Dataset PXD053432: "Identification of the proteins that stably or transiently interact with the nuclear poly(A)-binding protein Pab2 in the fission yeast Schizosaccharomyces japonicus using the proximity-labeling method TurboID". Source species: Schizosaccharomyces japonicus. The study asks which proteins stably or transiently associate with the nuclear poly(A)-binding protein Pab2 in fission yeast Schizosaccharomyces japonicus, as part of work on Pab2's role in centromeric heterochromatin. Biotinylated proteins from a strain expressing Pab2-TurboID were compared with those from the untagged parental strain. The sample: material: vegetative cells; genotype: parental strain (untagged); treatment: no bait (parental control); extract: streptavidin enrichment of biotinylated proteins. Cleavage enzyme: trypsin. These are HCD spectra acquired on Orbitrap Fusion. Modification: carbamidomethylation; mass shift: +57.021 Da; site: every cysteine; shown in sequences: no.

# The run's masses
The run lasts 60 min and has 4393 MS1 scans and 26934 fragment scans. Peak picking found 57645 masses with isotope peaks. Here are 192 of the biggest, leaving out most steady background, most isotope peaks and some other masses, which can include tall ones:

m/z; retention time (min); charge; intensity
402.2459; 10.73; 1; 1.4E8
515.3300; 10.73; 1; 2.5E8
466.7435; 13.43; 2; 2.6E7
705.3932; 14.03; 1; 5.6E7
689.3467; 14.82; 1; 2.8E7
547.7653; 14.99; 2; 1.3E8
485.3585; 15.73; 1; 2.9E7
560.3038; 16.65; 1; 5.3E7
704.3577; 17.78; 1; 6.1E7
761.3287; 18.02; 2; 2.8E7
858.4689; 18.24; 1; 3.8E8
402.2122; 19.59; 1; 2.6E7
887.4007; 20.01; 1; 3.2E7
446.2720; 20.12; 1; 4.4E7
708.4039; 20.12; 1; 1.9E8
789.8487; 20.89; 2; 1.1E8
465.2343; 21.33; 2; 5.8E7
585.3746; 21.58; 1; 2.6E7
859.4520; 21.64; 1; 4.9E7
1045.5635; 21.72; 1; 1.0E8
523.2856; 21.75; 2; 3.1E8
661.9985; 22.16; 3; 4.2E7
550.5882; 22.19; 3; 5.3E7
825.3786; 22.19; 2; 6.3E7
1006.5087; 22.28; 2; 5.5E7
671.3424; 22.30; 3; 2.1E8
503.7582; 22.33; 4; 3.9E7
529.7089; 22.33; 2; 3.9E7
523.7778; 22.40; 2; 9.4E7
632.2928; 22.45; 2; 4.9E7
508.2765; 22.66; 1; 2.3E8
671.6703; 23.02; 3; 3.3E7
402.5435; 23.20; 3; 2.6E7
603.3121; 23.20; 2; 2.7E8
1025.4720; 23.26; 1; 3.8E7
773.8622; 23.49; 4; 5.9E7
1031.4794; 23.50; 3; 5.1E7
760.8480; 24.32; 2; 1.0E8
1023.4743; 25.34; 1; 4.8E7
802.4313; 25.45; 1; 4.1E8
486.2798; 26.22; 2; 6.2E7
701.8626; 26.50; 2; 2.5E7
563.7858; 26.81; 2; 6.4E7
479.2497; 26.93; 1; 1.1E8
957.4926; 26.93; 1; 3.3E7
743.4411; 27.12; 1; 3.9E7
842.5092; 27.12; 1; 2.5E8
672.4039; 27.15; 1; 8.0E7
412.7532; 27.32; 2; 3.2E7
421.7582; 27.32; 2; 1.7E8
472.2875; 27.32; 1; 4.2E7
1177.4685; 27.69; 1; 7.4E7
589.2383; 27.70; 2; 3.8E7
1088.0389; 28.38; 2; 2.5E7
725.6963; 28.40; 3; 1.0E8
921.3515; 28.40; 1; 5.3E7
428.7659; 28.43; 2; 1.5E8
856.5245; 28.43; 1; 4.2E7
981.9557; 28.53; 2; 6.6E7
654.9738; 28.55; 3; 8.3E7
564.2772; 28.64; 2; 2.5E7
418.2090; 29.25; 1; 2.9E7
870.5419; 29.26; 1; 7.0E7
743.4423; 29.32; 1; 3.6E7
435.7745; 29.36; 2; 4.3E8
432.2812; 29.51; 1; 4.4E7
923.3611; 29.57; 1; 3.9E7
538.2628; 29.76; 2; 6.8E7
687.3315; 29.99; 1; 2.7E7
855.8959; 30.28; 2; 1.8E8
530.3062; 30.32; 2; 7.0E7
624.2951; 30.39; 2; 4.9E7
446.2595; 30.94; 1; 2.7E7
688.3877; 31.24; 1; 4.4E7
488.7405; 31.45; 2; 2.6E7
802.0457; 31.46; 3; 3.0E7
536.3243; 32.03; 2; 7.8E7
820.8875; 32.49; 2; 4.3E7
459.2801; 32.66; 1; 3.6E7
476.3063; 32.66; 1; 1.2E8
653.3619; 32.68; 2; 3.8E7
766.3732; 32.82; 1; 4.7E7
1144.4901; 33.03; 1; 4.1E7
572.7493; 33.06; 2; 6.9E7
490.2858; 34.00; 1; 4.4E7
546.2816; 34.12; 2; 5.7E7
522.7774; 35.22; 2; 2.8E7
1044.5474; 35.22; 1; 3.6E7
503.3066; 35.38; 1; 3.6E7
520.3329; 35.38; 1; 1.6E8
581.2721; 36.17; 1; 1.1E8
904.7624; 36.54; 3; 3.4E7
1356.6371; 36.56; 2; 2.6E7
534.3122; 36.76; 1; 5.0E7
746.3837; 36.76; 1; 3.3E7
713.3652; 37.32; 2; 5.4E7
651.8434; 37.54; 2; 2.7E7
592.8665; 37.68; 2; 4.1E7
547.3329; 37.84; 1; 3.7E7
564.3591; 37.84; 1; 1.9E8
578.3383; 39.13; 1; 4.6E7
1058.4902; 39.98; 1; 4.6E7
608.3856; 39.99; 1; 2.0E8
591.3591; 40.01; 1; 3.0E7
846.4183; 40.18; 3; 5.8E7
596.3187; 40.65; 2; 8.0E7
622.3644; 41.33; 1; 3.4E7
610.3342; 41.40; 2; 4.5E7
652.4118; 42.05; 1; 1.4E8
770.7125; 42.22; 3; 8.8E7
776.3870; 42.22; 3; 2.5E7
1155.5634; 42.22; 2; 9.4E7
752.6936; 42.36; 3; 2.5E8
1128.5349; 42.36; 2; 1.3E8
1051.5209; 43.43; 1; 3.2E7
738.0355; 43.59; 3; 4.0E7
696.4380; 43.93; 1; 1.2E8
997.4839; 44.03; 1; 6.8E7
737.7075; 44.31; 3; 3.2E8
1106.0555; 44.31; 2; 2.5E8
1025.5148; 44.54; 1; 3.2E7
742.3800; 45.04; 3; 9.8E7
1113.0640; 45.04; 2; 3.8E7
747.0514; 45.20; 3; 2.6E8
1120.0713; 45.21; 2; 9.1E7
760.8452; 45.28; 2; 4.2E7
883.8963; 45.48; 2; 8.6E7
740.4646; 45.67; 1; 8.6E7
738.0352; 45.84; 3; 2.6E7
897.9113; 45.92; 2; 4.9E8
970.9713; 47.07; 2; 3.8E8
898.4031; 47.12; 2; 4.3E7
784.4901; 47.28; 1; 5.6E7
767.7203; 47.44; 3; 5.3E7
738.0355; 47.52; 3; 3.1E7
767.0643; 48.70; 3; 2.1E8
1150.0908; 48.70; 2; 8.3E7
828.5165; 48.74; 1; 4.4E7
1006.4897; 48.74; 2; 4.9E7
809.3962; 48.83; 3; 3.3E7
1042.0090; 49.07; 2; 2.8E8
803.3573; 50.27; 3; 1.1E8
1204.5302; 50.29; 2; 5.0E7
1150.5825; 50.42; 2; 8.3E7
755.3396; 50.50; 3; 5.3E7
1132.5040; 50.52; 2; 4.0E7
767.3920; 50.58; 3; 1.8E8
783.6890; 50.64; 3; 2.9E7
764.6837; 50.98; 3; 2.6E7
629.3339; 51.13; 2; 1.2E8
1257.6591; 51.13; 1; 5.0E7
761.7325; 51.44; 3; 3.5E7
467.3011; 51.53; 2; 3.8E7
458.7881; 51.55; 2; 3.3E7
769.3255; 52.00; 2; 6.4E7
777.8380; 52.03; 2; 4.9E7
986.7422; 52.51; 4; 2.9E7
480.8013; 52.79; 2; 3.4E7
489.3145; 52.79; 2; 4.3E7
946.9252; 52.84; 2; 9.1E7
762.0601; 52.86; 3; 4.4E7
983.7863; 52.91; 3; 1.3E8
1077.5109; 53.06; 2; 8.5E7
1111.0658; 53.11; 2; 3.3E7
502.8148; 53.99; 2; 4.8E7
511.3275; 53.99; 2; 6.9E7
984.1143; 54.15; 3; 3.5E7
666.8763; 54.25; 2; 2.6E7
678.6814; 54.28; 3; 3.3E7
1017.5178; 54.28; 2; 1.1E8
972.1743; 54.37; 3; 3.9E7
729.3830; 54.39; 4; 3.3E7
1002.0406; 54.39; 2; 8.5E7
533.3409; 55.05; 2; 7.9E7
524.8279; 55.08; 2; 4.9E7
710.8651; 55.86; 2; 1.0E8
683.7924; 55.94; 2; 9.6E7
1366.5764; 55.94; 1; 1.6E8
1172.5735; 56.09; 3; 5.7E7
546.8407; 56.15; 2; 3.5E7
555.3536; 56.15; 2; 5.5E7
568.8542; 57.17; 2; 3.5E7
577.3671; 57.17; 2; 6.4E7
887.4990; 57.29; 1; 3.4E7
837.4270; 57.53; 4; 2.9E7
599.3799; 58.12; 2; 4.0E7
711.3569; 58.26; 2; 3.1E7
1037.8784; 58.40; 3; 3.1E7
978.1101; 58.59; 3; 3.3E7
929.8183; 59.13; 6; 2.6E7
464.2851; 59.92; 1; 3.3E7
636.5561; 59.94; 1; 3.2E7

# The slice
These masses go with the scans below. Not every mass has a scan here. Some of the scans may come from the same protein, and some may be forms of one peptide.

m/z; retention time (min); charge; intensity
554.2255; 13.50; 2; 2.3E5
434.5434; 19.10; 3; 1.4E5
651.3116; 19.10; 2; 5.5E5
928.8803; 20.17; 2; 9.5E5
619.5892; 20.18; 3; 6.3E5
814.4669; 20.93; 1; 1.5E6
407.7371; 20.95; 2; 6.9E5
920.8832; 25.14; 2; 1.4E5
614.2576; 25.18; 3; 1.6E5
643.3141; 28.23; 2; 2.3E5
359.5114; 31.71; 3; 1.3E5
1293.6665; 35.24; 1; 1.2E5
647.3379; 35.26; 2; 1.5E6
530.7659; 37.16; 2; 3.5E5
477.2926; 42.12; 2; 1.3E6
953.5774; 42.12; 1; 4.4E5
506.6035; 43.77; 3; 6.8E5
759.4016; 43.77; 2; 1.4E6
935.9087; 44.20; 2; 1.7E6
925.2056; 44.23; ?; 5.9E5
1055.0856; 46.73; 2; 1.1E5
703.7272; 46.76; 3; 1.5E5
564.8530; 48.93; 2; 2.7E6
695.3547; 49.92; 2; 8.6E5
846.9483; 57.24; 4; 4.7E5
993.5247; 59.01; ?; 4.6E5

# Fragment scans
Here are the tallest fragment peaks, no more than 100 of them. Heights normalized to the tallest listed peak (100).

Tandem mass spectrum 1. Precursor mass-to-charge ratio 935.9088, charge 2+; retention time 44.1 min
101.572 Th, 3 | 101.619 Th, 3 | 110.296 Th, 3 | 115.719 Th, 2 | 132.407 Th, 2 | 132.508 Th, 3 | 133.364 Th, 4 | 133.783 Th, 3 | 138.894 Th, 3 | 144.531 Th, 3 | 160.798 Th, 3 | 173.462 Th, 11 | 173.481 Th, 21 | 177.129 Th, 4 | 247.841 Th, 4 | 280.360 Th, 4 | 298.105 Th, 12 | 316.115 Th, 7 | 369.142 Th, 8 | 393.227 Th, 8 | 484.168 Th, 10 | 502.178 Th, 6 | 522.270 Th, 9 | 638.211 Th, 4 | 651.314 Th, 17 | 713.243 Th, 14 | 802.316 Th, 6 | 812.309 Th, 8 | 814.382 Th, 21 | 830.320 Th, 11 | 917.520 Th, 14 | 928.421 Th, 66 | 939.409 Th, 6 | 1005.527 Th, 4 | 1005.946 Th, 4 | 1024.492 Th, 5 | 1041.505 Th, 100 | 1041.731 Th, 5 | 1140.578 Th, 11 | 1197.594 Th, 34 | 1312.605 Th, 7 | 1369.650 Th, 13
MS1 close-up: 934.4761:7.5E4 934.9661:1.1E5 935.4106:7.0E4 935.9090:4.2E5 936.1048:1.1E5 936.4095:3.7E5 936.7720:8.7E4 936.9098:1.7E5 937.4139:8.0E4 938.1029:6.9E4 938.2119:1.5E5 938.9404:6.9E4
Sequence: EADADGDGVINYEEFAR [0.99]
From: Calmodulin Cam1 (cam1, B6K825)
Ions assigned:
298.11: b3-18
316.12: b3
369.14: b4-18
393.23: y3
484.17: b5-18
502.18: b5
522.27: y4
651.31: y5
713.24: b8-18
812.31: b9-18
814.38: y6
830.32: b9
928.42: y7
1024.49: y8-17
1041.51: y8
1140.58: y9
1197.59: y10
1369.65: y12

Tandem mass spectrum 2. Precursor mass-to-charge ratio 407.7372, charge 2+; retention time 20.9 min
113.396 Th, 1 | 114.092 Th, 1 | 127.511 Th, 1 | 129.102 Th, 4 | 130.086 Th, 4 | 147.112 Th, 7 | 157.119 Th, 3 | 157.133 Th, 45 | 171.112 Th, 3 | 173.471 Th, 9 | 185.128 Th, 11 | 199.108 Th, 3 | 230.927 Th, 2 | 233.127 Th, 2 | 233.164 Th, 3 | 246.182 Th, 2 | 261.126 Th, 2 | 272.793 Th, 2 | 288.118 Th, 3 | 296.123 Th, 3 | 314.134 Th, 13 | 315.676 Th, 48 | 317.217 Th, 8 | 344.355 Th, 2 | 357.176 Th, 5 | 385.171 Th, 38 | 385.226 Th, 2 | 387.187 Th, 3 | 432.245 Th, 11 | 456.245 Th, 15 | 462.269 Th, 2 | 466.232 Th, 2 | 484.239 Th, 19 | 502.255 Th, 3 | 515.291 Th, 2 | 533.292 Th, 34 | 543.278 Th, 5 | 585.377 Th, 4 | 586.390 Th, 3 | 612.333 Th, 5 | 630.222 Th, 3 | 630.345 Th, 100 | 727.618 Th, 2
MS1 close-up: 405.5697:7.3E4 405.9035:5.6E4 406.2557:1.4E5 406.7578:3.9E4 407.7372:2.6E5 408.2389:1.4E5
Sequence: ALPTDAVK [0.99]
From: ATP-dependent RNA helicase eIF4A (tif1, B6K7Q6)
Ions assigned:
129.10: y1-18
130.09: y1-17
147.11: y1
157.13: a2
171.11: int AV
185.13: b2
199.11: int PT
246.18: y2
288.12: int TDA
296.12: int PTD-18
314.13: int PTD
315.68: y6(2+)
317.22: y3
385.17: int PTDA
387.19: int TDAV
432.25: y4
484.24: int PTDAV
533.29: y5
612.33: y6-18
630.35: y6

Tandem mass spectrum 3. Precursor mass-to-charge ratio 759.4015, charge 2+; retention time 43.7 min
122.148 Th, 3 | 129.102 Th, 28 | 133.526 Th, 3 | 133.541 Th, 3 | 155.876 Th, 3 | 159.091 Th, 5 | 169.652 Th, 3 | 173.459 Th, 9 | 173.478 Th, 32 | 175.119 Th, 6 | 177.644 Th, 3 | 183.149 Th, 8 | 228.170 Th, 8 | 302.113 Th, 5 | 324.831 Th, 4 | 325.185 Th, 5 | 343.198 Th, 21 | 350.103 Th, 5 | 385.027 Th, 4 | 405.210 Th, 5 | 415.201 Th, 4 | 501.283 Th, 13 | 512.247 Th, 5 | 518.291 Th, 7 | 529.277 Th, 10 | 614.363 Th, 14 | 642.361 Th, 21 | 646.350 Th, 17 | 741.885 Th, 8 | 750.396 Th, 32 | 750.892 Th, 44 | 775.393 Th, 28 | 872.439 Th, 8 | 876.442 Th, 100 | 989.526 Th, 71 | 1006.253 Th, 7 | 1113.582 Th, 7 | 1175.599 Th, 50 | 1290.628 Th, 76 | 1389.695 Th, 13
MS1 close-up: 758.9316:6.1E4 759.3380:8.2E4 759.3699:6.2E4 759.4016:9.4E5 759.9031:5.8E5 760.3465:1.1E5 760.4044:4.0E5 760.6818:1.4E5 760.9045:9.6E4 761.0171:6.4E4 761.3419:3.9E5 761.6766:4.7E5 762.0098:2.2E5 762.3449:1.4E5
Sequence: KVDWLTEQLTER [0.99]
From: ATP-dependent RNA helicase eIF4A (tif1, B6K7Q6)
Ions assigned:
159.09: imm(W)
175.12: y1
228.17: b2
302.11: int DW
325.19: b3-18
343.20: b3
405.21: y3
501.28: a4
512.25: b4-17
518.29: y4
529.28: b4
614.36: a5
642.36: b5
646.35: y5
750.40: precursor-18(2+)
750.89: precursor-17(2+)
775.39: y6
872.44: b7
876.44: y7
989.53: y8
1113.58: b9
1175.60: y9
1290.63: y10
1389.70: y11

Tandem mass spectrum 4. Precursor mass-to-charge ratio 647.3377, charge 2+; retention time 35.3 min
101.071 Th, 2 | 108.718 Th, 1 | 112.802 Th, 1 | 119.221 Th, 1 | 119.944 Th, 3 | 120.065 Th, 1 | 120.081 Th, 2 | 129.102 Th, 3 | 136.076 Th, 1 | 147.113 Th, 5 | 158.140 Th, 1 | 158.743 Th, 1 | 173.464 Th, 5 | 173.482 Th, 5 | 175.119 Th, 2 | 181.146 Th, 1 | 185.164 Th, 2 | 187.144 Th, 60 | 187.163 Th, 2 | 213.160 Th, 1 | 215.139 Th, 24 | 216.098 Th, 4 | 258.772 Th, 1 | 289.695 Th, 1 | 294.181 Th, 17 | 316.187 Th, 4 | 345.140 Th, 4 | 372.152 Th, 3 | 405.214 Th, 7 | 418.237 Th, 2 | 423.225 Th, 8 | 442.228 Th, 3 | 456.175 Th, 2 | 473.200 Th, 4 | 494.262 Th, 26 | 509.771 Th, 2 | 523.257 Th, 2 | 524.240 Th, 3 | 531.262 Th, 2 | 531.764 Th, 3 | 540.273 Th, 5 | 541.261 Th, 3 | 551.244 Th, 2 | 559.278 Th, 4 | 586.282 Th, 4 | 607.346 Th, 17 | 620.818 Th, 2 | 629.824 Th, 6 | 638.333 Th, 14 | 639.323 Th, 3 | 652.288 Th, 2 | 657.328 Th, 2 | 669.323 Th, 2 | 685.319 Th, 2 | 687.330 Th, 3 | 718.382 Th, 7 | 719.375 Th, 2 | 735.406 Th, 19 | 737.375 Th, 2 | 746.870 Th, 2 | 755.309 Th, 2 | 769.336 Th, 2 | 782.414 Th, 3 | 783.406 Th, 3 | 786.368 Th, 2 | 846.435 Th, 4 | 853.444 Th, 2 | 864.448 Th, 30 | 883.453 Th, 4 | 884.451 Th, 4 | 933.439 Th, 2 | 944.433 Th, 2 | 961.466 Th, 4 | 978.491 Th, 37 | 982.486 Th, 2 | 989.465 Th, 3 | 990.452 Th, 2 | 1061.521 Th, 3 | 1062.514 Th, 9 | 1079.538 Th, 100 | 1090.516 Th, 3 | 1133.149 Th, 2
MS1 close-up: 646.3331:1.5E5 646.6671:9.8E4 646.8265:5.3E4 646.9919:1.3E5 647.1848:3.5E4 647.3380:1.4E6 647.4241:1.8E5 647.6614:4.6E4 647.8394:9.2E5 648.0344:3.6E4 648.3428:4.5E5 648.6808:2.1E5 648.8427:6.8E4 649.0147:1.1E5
Sequence: TLTNEQIAEFK [0.99]
From: Calmodulin Cam1 (cam1, B6K825)
Ions assigned:
101.07: imm(Q)
120.08: imm(F)
129.10: y1-18
147.11: y1
187.14: a2
215.14: b2
216.10: int TN
294.18: y2
316.19: b3
345.14: int TNE
372.15: int NEQ
405.21: y3-18
423.23: y3
442.23: int EQIA
473.20: int TNEQ
494.26: y4
531.26: y9-18(2+)
531.76: y9-17(2+)
540.27: y9(2+)
541.26: b5-18
559.28: b5
607.35: y5
638.33: precursor-18(2+)
669.32: b6-18
687.33: b6
718.38: y6-17
735.41: y6
846.44: y7-18
853.44: b8-18
864.45: y7
961.47: y8-17
978.49: y8
982.49: b9-18
1061.52: y9-18
1062.51: y9-17
1079.54: y9

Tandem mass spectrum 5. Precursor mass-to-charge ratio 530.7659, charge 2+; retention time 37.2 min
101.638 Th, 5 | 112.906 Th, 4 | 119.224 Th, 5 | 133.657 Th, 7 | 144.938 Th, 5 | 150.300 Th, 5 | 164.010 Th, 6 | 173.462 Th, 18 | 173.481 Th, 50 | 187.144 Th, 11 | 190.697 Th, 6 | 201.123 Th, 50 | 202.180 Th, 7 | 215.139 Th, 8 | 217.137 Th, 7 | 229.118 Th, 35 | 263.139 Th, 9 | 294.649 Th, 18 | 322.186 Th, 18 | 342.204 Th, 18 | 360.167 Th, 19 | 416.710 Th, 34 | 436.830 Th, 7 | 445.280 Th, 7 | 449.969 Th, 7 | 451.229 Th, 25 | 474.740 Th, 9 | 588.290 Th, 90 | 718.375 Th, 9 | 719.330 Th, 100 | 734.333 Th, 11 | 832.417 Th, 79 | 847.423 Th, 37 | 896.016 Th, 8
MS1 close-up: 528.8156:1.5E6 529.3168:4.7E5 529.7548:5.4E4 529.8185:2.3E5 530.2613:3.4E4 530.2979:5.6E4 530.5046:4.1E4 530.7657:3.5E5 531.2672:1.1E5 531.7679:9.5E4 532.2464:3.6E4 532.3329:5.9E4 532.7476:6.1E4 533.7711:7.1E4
Sequence: DILMHEFR [0.99]
From: ATP-dependent RNA helicase eIF4A (tif1, B6K7Q6)
Ions assigned:
201.12: a2
229.12: b2
294.65: y4(2+)
322.19: y2
342.20: b3
360.17: y5(2+)
416.71: y6(2+)
451.23: y3
588.29: y4
719.33: y5
832.42: y6

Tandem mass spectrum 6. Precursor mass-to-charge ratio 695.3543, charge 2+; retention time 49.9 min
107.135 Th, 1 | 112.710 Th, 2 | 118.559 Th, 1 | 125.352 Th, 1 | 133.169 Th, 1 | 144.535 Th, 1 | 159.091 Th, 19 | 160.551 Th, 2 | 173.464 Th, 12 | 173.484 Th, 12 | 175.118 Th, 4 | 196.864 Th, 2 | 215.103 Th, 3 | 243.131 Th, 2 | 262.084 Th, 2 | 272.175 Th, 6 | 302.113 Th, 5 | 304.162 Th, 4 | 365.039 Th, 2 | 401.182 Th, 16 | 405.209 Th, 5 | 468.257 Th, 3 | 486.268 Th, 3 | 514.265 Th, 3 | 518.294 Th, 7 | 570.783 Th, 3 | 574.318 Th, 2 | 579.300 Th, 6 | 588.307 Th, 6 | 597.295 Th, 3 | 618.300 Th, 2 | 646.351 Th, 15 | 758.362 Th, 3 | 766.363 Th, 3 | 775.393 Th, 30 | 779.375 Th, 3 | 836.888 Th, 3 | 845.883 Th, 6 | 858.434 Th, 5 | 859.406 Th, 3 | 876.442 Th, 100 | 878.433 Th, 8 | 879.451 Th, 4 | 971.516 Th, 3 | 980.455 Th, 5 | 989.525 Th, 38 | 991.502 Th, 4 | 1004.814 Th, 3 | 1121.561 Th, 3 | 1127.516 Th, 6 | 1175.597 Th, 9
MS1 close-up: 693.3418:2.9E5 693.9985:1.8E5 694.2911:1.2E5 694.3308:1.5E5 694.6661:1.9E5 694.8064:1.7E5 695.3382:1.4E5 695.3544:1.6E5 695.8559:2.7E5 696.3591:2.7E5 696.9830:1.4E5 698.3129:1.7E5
Against scan 3, this peptide measures about 128.09 Da lighter. The peaks in common include scan 3's y1, y3, y4, y5, y6, y7, y8 and y9. Shifted by that mass: that scan's b3 to 215.10 (b2 here), b4 to 401.18 (b3 here), b5 to 514.27 (b4 here).
Sequence: VDWLTEQLTER [0.99]
From: ATP-dependent RNA helicase eIF4A (tif1, B6K7Q6)
Ions assigned:
159.09: imm(W)
175.12: y1
215.10: b2
302.11: int DW
304.16: y2
401.18: b3
405.21: y3
486.27: a4
514.27: b4
518.29: y4
579.30: y9-18(2+)
588.31: y9(2+)
597.30: b5-18
646.35: y5
758.36: y6-17
775.39: y6
858.43: y7-18
859.41: y7-17
876.44: y7
971.52: y8-18
989.53: y8
1175.60: y9

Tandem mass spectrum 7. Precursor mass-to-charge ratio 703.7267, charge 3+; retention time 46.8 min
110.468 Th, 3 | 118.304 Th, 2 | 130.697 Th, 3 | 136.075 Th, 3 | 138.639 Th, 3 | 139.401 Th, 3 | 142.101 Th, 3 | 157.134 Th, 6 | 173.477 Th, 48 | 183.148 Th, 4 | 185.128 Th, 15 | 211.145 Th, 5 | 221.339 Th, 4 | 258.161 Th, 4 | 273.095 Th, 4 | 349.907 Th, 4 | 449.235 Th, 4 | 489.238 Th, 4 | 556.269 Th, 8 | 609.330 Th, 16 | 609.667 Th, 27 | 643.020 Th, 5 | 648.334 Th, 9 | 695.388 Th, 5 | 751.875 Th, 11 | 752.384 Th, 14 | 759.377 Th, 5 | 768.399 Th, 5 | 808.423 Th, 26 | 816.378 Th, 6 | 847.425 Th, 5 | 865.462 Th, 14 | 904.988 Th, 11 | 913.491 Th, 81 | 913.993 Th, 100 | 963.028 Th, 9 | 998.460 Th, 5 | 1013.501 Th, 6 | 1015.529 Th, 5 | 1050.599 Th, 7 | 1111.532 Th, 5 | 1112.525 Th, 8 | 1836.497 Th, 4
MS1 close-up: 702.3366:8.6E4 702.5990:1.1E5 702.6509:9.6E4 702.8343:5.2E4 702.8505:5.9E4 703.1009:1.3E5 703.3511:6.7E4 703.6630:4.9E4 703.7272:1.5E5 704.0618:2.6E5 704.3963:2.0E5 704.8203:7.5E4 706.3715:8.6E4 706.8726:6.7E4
Sequence: AIVPILGDRDVLAQAQSGTGK [0.90]
From: ATP-dependent RNA helicase eIF4A (tif1, B6K7Q6)
Ions assigned:
157.13: a2
185.13: b2
449.24: y5
609.33: y18(3+)
609.67: y18(3+) isotope
648.33: y7
751.88: y15(2+)
808.42: y16(2+)
847.43: y9
904.99: y18-17(2+)
913.49: y18(2+)
913.99: y18(2+) isotope
963.03: y19(2+)
1050.60: b10

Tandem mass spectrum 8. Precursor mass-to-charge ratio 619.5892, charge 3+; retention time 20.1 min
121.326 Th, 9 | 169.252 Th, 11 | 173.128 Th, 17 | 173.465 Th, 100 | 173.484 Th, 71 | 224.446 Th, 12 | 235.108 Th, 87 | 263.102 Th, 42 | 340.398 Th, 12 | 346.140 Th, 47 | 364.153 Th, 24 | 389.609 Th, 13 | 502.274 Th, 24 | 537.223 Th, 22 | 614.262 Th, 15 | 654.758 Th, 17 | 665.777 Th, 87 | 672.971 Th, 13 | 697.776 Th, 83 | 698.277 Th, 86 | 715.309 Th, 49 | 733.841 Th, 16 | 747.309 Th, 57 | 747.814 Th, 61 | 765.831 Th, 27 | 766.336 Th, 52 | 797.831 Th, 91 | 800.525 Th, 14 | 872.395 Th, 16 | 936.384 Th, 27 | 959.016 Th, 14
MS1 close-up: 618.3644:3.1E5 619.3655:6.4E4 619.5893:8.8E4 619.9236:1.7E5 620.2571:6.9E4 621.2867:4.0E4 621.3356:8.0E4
Sequence: DFTVSSM[Oxidation]HGDM[Oxidation]DQAQR [0.90]
From: ATP-dependent RNA helicase eIF4A (tif1, B6K7Q6)
Ions assigned:
235.11: a2
263.10: b2
346.14: b3-18
364.15: b3
502.27: y4
537.22: y9(2+)
665.78: y12-64(2+)
697.78: y12(2+)
698.28: y12(2+) isotope
715.31: y13-64(2+)
747.31: y13(2+)
747.81: y13(2+) isotope
765.83: y14-64(2+)
797.83: y14(2+)
936.38: y8

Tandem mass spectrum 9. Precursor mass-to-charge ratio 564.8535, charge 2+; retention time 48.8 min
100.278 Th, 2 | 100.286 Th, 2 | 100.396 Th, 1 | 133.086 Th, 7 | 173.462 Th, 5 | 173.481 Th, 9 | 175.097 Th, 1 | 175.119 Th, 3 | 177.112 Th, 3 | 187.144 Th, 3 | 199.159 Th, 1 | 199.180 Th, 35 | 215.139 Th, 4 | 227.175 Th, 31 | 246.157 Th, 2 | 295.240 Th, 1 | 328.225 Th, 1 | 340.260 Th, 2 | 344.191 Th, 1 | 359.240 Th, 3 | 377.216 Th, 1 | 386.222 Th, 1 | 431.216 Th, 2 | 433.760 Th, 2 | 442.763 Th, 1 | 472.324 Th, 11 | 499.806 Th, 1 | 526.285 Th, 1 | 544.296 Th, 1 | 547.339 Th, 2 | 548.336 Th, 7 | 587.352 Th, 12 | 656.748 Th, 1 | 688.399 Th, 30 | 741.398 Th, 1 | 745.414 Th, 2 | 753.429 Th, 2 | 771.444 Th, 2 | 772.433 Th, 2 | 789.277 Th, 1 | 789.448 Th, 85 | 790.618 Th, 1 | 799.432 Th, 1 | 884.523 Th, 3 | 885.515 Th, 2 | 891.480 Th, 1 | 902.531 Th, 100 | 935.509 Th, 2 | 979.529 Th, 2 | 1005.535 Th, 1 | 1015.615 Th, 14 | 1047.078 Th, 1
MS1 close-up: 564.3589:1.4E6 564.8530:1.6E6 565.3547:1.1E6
Sequence: ILITTDLLAR [0.99]
From: ATP-dependent RNA helicase eIF4A (tif1, B6K7Q6)
Ions assigned:
175.12: y1
187.14: int IT-28
199.18: a2
215.14: int IT
227.18: b2
246.16: y2
328.23: int LIT
340.26: b3
359.24: y3
386.22: y7-18(2+)
431.22: int ITTD
442.76: y8-18(2+)
472.32: y4
587.35: y5
688.40: y6
771.44: y7-18
789.45: y7
884.52: y8-18
902.53: y8
1015.62: y9

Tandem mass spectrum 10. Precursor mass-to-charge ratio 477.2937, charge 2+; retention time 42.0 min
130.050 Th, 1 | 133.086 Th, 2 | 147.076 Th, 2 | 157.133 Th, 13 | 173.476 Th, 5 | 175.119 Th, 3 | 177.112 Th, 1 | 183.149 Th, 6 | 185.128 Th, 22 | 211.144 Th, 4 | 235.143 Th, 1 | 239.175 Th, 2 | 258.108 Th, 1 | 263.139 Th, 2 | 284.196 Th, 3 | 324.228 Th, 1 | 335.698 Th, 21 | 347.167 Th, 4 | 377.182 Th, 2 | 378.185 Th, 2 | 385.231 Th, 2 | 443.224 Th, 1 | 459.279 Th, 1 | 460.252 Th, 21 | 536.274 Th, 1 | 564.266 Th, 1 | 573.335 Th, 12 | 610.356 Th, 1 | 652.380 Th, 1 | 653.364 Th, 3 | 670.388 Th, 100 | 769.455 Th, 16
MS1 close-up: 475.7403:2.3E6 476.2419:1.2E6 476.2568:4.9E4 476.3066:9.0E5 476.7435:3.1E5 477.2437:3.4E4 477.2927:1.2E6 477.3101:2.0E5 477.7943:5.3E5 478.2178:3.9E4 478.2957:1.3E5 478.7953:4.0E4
Compared with scan 7, the neutral mass is about 1155.59 Da lighter. Recurring here: scan 7's b2. Shifted by that mass, divided by the ion's charge: scan 7's y18(2+) to 335.70 (y6(2+) here), y19(2+) to 385.23 (y7(2+) here).
Sequence: AIVPILGDR [0.99]
From: ATP-dependent RNA helicase eIF4A (tif1, B6K7Q6)
Ions assigned:
157.13: a2
175.12: y1
183.15: int PI-28
185.13: b2
211.14: int PI
284.20: b3
324.23: int PIL
335.70: y6(2+)
347.17: y3
385.23: y7(2+)
443.22: y4-17
460.25: y4
573.34: y5
652.38: y6-18
653.36: y6-17
670.39: y6
769.46: y7

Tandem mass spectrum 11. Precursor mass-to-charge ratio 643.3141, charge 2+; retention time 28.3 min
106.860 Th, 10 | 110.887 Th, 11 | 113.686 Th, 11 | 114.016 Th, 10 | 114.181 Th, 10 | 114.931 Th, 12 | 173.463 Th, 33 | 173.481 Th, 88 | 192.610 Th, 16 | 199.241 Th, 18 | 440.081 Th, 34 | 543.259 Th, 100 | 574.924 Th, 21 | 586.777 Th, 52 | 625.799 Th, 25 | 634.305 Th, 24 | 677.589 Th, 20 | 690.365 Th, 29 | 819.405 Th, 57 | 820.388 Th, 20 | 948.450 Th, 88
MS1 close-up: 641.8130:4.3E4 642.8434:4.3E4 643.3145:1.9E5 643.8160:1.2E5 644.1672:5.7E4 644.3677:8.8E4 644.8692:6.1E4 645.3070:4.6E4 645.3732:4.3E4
Sequence: LSHEEVADMVR [0.99]
From: Calmodulin Cam1 (cam1, B6K825)
Ions assigned:
543.26: y9(2+)
586.78: y10(2+)
690.37: y6
819.41: y7
948.45: y8

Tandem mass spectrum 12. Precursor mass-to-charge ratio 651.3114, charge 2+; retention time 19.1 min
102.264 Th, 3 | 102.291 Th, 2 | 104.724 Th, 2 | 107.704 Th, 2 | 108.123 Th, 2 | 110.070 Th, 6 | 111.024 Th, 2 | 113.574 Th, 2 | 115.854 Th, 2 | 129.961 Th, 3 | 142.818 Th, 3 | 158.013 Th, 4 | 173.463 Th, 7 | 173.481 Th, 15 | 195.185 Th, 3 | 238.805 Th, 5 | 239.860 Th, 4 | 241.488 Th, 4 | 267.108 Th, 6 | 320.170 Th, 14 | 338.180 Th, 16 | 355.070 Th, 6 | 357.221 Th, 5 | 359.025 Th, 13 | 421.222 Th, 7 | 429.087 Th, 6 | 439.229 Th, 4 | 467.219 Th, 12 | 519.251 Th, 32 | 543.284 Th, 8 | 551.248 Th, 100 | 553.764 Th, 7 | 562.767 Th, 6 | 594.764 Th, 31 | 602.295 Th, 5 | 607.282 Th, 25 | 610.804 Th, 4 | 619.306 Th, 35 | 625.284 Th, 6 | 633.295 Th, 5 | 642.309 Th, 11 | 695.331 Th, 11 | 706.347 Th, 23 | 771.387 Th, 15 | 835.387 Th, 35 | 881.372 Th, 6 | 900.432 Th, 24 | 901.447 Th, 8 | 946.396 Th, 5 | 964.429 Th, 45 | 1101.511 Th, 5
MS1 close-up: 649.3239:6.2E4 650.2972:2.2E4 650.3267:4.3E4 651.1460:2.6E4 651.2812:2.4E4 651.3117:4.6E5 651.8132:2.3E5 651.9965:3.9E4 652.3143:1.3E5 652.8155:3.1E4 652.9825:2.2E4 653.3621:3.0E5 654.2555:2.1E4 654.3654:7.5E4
Against scan 11, the neutral mass is about 15.99 Da heavier. Shifted by that mass, divided by the ion's charge: scan 11's y6 to 706.35, y7 to 835.39, y8 to 964.43, y9(2+) to 551.25, y10(2+) to 594.76.
Sequence: LSHEEVADM[Oxidation]VR [0.99]
From: Calmodulin Cam1 (cam1, B6K825)
Ions assigned:
110.07: imm(H)
267.11: int HE
320.17: b3-18
338.18: b3
357.22: y3-64
421.22: y3
439.23: a4
467.22: b4
519.25: y9-64(2+)
543.28: y5-64
551.25: y9(2+)
562.77: y10-64(2+)
594.76: y10(2+)
607.28: y5
619.31: precursor-64(2+)
642.31: precursor-18(2+)
695.33: b6
706.35: y6
835.39: y7
900.43: y8-64
964.43: y8

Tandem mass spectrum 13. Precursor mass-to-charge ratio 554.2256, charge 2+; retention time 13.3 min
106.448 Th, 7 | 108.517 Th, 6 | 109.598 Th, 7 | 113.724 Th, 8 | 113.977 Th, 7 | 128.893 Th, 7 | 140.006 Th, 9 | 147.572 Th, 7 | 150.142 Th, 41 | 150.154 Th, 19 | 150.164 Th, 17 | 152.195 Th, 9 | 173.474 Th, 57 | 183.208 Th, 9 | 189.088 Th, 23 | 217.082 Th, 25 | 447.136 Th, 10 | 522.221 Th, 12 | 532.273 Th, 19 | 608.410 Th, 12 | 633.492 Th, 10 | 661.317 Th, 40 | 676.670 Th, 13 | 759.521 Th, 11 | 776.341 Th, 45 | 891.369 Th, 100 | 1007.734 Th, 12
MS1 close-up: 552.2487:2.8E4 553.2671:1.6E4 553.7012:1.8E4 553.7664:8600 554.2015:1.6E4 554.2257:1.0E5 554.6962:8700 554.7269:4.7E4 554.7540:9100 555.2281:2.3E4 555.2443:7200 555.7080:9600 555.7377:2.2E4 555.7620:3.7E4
Sequence: DTDDEEEVR [0.99]
From: Calmodulin Cam1 (cam1, B6K825)
Ions assigned:
189.09: a2
217.08: b2
447.14: b4
532.27: y4
661.32: y5
776.34: y6
891.37: y7

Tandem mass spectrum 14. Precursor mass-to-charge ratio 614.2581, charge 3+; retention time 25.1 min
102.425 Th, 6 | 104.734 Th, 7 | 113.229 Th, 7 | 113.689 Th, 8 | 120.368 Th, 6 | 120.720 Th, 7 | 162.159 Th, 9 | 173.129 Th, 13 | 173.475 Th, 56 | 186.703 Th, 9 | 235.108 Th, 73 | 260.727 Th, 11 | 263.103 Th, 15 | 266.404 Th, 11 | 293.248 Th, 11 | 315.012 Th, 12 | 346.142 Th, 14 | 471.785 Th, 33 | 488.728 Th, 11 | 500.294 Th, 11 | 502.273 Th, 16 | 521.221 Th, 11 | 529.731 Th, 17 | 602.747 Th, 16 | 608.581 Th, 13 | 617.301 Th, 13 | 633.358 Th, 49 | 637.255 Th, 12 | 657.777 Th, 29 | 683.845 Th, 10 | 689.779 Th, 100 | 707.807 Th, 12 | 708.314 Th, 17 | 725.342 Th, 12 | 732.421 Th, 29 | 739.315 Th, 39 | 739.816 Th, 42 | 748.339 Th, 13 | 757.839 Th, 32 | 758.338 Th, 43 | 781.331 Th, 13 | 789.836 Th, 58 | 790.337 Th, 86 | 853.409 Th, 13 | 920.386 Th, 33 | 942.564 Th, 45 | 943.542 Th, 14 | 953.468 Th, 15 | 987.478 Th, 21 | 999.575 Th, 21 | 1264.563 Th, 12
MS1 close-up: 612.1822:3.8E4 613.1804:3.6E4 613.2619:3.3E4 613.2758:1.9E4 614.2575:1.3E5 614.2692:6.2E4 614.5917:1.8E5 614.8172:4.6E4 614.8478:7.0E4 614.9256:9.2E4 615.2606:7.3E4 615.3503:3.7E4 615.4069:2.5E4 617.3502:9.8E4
Against scan 8, this peptide measures about 15.99 Da lighter. The peaks in common include that scan's b2 and y4. Shifted by that mass, divided by the ion's charge: scan 8's y8 to 920.39, y12(2+) to 689.78, y13(2+) to 739.32, y14(2+) to 789.84.
Sequence: DFTVSSM[Oxidation]HGDMDQAQR [0.99]
From: ATP-dependent RNA helicase eIF4A (tif1, B6K7Q6)
Ions assigned:
235.11: a2
263.10: b2
346.14: b3-18
502.27: y4
602.75: y10(2+)
608.58: precursor-17(3+)
617.30: y5
637.26: y11-18(2+)
657.78: y12-64(2+)
689.78: y12(2+)
739.32: y13(2+)
739.82: y13(2+) isotope
748.34: y6
757.84: y14-64(2+)
758.34: y14-64(2+) isotope
781.33: y14-17(2+)
789.84: y14(2+)
790.34: y14(2+) isotope
920.39: y8

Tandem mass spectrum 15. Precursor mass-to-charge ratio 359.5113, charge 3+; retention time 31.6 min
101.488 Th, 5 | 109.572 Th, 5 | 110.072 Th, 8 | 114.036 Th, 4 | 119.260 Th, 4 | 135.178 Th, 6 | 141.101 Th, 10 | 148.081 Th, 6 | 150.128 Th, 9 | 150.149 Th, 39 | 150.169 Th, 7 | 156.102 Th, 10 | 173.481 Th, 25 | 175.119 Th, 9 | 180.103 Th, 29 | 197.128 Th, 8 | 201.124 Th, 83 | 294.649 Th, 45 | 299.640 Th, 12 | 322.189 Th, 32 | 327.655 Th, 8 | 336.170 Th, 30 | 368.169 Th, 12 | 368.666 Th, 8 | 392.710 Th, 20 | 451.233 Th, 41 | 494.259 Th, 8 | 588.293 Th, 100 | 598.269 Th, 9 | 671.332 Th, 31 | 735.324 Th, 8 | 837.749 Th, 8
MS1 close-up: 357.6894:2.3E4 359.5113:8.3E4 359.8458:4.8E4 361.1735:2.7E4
Compared with scan 5, the neutral mass is about 15.99 Da heavier. Shared peaks include that scan's y2, y3, y4 and y4(2+). Moved by the same mass, divided by the ion's charge: that scan's y5 to 735.32, y5(2+) to 368.17.
Sequence: DILM[Oxidation]HEFR [0.99]
From: ATP-dependent RNA helicase eIF4A (tif1, B6K7Q6)
Ions assigned:
110.07: imm(H)
175.12: y1
201.12: a2
294.65: y4(2+)
322.19: y2
336.17: y5-64(2+)
368.17: y5(2+)
451.23: y3
588.29: y4
671.33: y5-64
735.32: y5

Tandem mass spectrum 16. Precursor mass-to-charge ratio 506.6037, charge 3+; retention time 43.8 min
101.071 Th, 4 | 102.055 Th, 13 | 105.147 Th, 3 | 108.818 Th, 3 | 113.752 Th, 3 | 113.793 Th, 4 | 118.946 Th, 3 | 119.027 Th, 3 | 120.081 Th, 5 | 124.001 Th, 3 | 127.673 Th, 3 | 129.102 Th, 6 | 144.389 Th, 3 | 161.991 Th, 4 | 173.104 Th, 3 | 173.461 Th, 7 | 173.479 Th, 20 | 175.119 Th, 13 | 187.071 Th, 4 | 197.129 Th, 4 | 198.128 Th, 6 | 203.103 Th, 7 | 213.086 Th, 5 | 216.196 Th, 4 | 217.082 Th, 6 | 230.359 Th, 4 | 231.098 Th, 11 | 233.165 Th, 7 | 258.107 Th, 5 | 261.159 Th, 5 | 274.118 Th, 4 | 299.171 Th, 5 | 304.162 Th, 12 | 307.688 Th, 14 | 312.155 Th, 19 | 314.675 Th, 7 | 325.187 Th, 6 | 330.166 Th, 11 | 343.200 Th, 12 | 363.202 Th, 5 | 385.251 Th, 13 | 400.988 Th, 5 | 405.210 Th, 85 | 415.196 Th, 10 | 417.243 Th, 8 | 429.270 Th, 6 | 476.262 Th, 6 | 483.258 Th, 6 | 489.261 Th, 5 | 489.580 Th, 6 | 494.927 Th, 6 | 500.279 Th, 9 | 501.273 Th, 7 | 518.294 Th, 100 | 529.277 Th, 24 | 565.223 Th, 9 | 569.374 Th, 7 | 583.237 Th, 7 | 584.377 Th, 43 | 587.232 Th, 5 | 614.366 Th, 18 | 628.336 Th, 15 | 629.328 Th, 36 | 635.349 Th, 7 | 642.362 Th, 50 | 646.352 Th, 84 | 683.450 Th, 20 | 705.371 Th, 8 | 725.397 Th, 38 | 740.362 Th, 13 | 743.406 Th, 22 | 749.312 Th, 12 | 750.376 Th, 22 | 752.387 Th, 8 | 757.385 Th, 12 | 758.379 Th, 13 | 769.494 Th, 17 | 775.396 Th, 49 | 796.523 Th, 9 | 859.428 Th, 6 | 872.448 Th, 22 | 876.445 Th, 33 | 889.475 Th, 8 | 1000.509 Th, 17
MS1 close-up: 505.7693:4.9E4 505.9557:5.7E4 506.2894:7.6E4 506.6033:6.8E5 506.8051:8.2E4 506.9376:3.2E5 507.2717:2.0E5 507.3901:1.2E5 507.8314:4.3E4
The same neutral mass as scan 3, in a different charge state and at about the same time. The peaks in common include scan 3's b5, b7, y1, y3, y4, y5, y6 and y7.
Sequence: KVDWLTEQLTER [0.99]
From: ATP-dependent RNA helicase eIF4A (tif1, B6K7Q6)
Ions assigned:
101.07: imm(Q)
102.06: imm(E)
175.12: y1
203.10: int TE-28
213.09: int TE-18
231.10: int TE
258.11: int EQ
304.16: y2
314.68: y5-18(2+)
325.19: b3-18
343.20: b3
363.20: b6-18(2+)
405.21: y3
415.20: int DWL
500.28: y4-18
518.29: y4
529.28: b4
614.37: a5
628.34: y5-18
629.33: y5-17
642.36: b5
646.35: y5
725.40: b6-18
743.41: b6
757.39: y6-18
775.40: y6
872.45: b7
876.45: y7
1000.51: b8

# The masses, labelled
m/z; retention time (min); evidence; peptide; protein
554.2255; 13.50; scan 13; DTDDEEEVR; cam1
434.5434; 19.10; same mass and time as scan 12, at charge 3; LSHEEVADM[Oxidation]VR; cam1
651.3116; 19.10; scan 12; LSHEEVADM[Oxidation]VR; cam1
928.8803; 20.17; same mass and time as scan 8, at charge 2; DFTVSSM[Oxidation]HGDM[Oxidation]DQAQR; tif1
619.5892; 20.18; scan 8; DFTVSSM[Oxidation]HGDM[Oxidation]DQAQR; tif1
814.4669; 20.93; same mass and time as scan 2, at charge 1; ALPTDAVK; tif1
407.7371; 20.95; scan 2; ALPTDAVK; tif1
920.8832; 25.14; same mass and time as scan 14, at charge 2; DFTVSSM[Oxidation]HGDMDQAQR; tif1
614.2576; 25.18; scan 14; DFTVSSM[Oxidation]HGDMDQAQR; tif1
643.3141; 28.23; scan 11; LSHEEVADMVR; cam1
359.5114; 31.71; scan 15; DILM[Oxidation]HEFR; tif1
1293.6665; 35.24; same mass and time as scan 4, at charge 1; TLTNEQIAEFK; cam1
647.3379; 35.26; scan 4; TLTNEQIAEFK; cam1
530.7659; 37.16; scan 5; DILMHEFR; tif1
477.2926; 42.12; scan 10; AIVPILGDR; tif1
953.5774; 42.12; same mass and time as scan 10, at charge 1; AIVPILGDR; tif1
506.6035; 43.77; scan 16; KVDWLTEQLTER; tif1
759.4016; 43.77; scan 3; KVDWLTEQLTER; tif1
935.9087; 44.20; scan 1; EADADGDGVINYEEFAR; cam1
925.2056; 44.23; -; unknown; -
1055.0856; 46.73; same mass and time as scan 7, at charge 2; AIVPILGDRDVLAQAQSGTGK; tif1
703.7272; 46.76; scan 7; AIVPILGDRDVLAQAQSGTGK; tif1
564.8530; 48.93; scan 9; ILITTDLLAR; tif1
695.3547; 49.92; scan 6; VDWLTEQLTER; tif1
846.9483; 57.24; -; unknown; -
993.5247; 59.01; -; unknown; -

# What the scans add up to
- Scans 1, 4, 11, 12 and 13: 4 peptides of Calmodulin Cam1 (cam1, B6K825). These scans cover residues 5-15, 80-88 and 118-145 of its 150 residues.
- Scans 2, 3, 5, 6, 7, 8, 9, 10, 14, 15 and 16: 8 peptides of ATP-dependent RNA helicase eIF4A (tif1, B6K7Q6). These scans cover residues 49-69, 156-163, 270-305 and 311-320 of its 392 residues.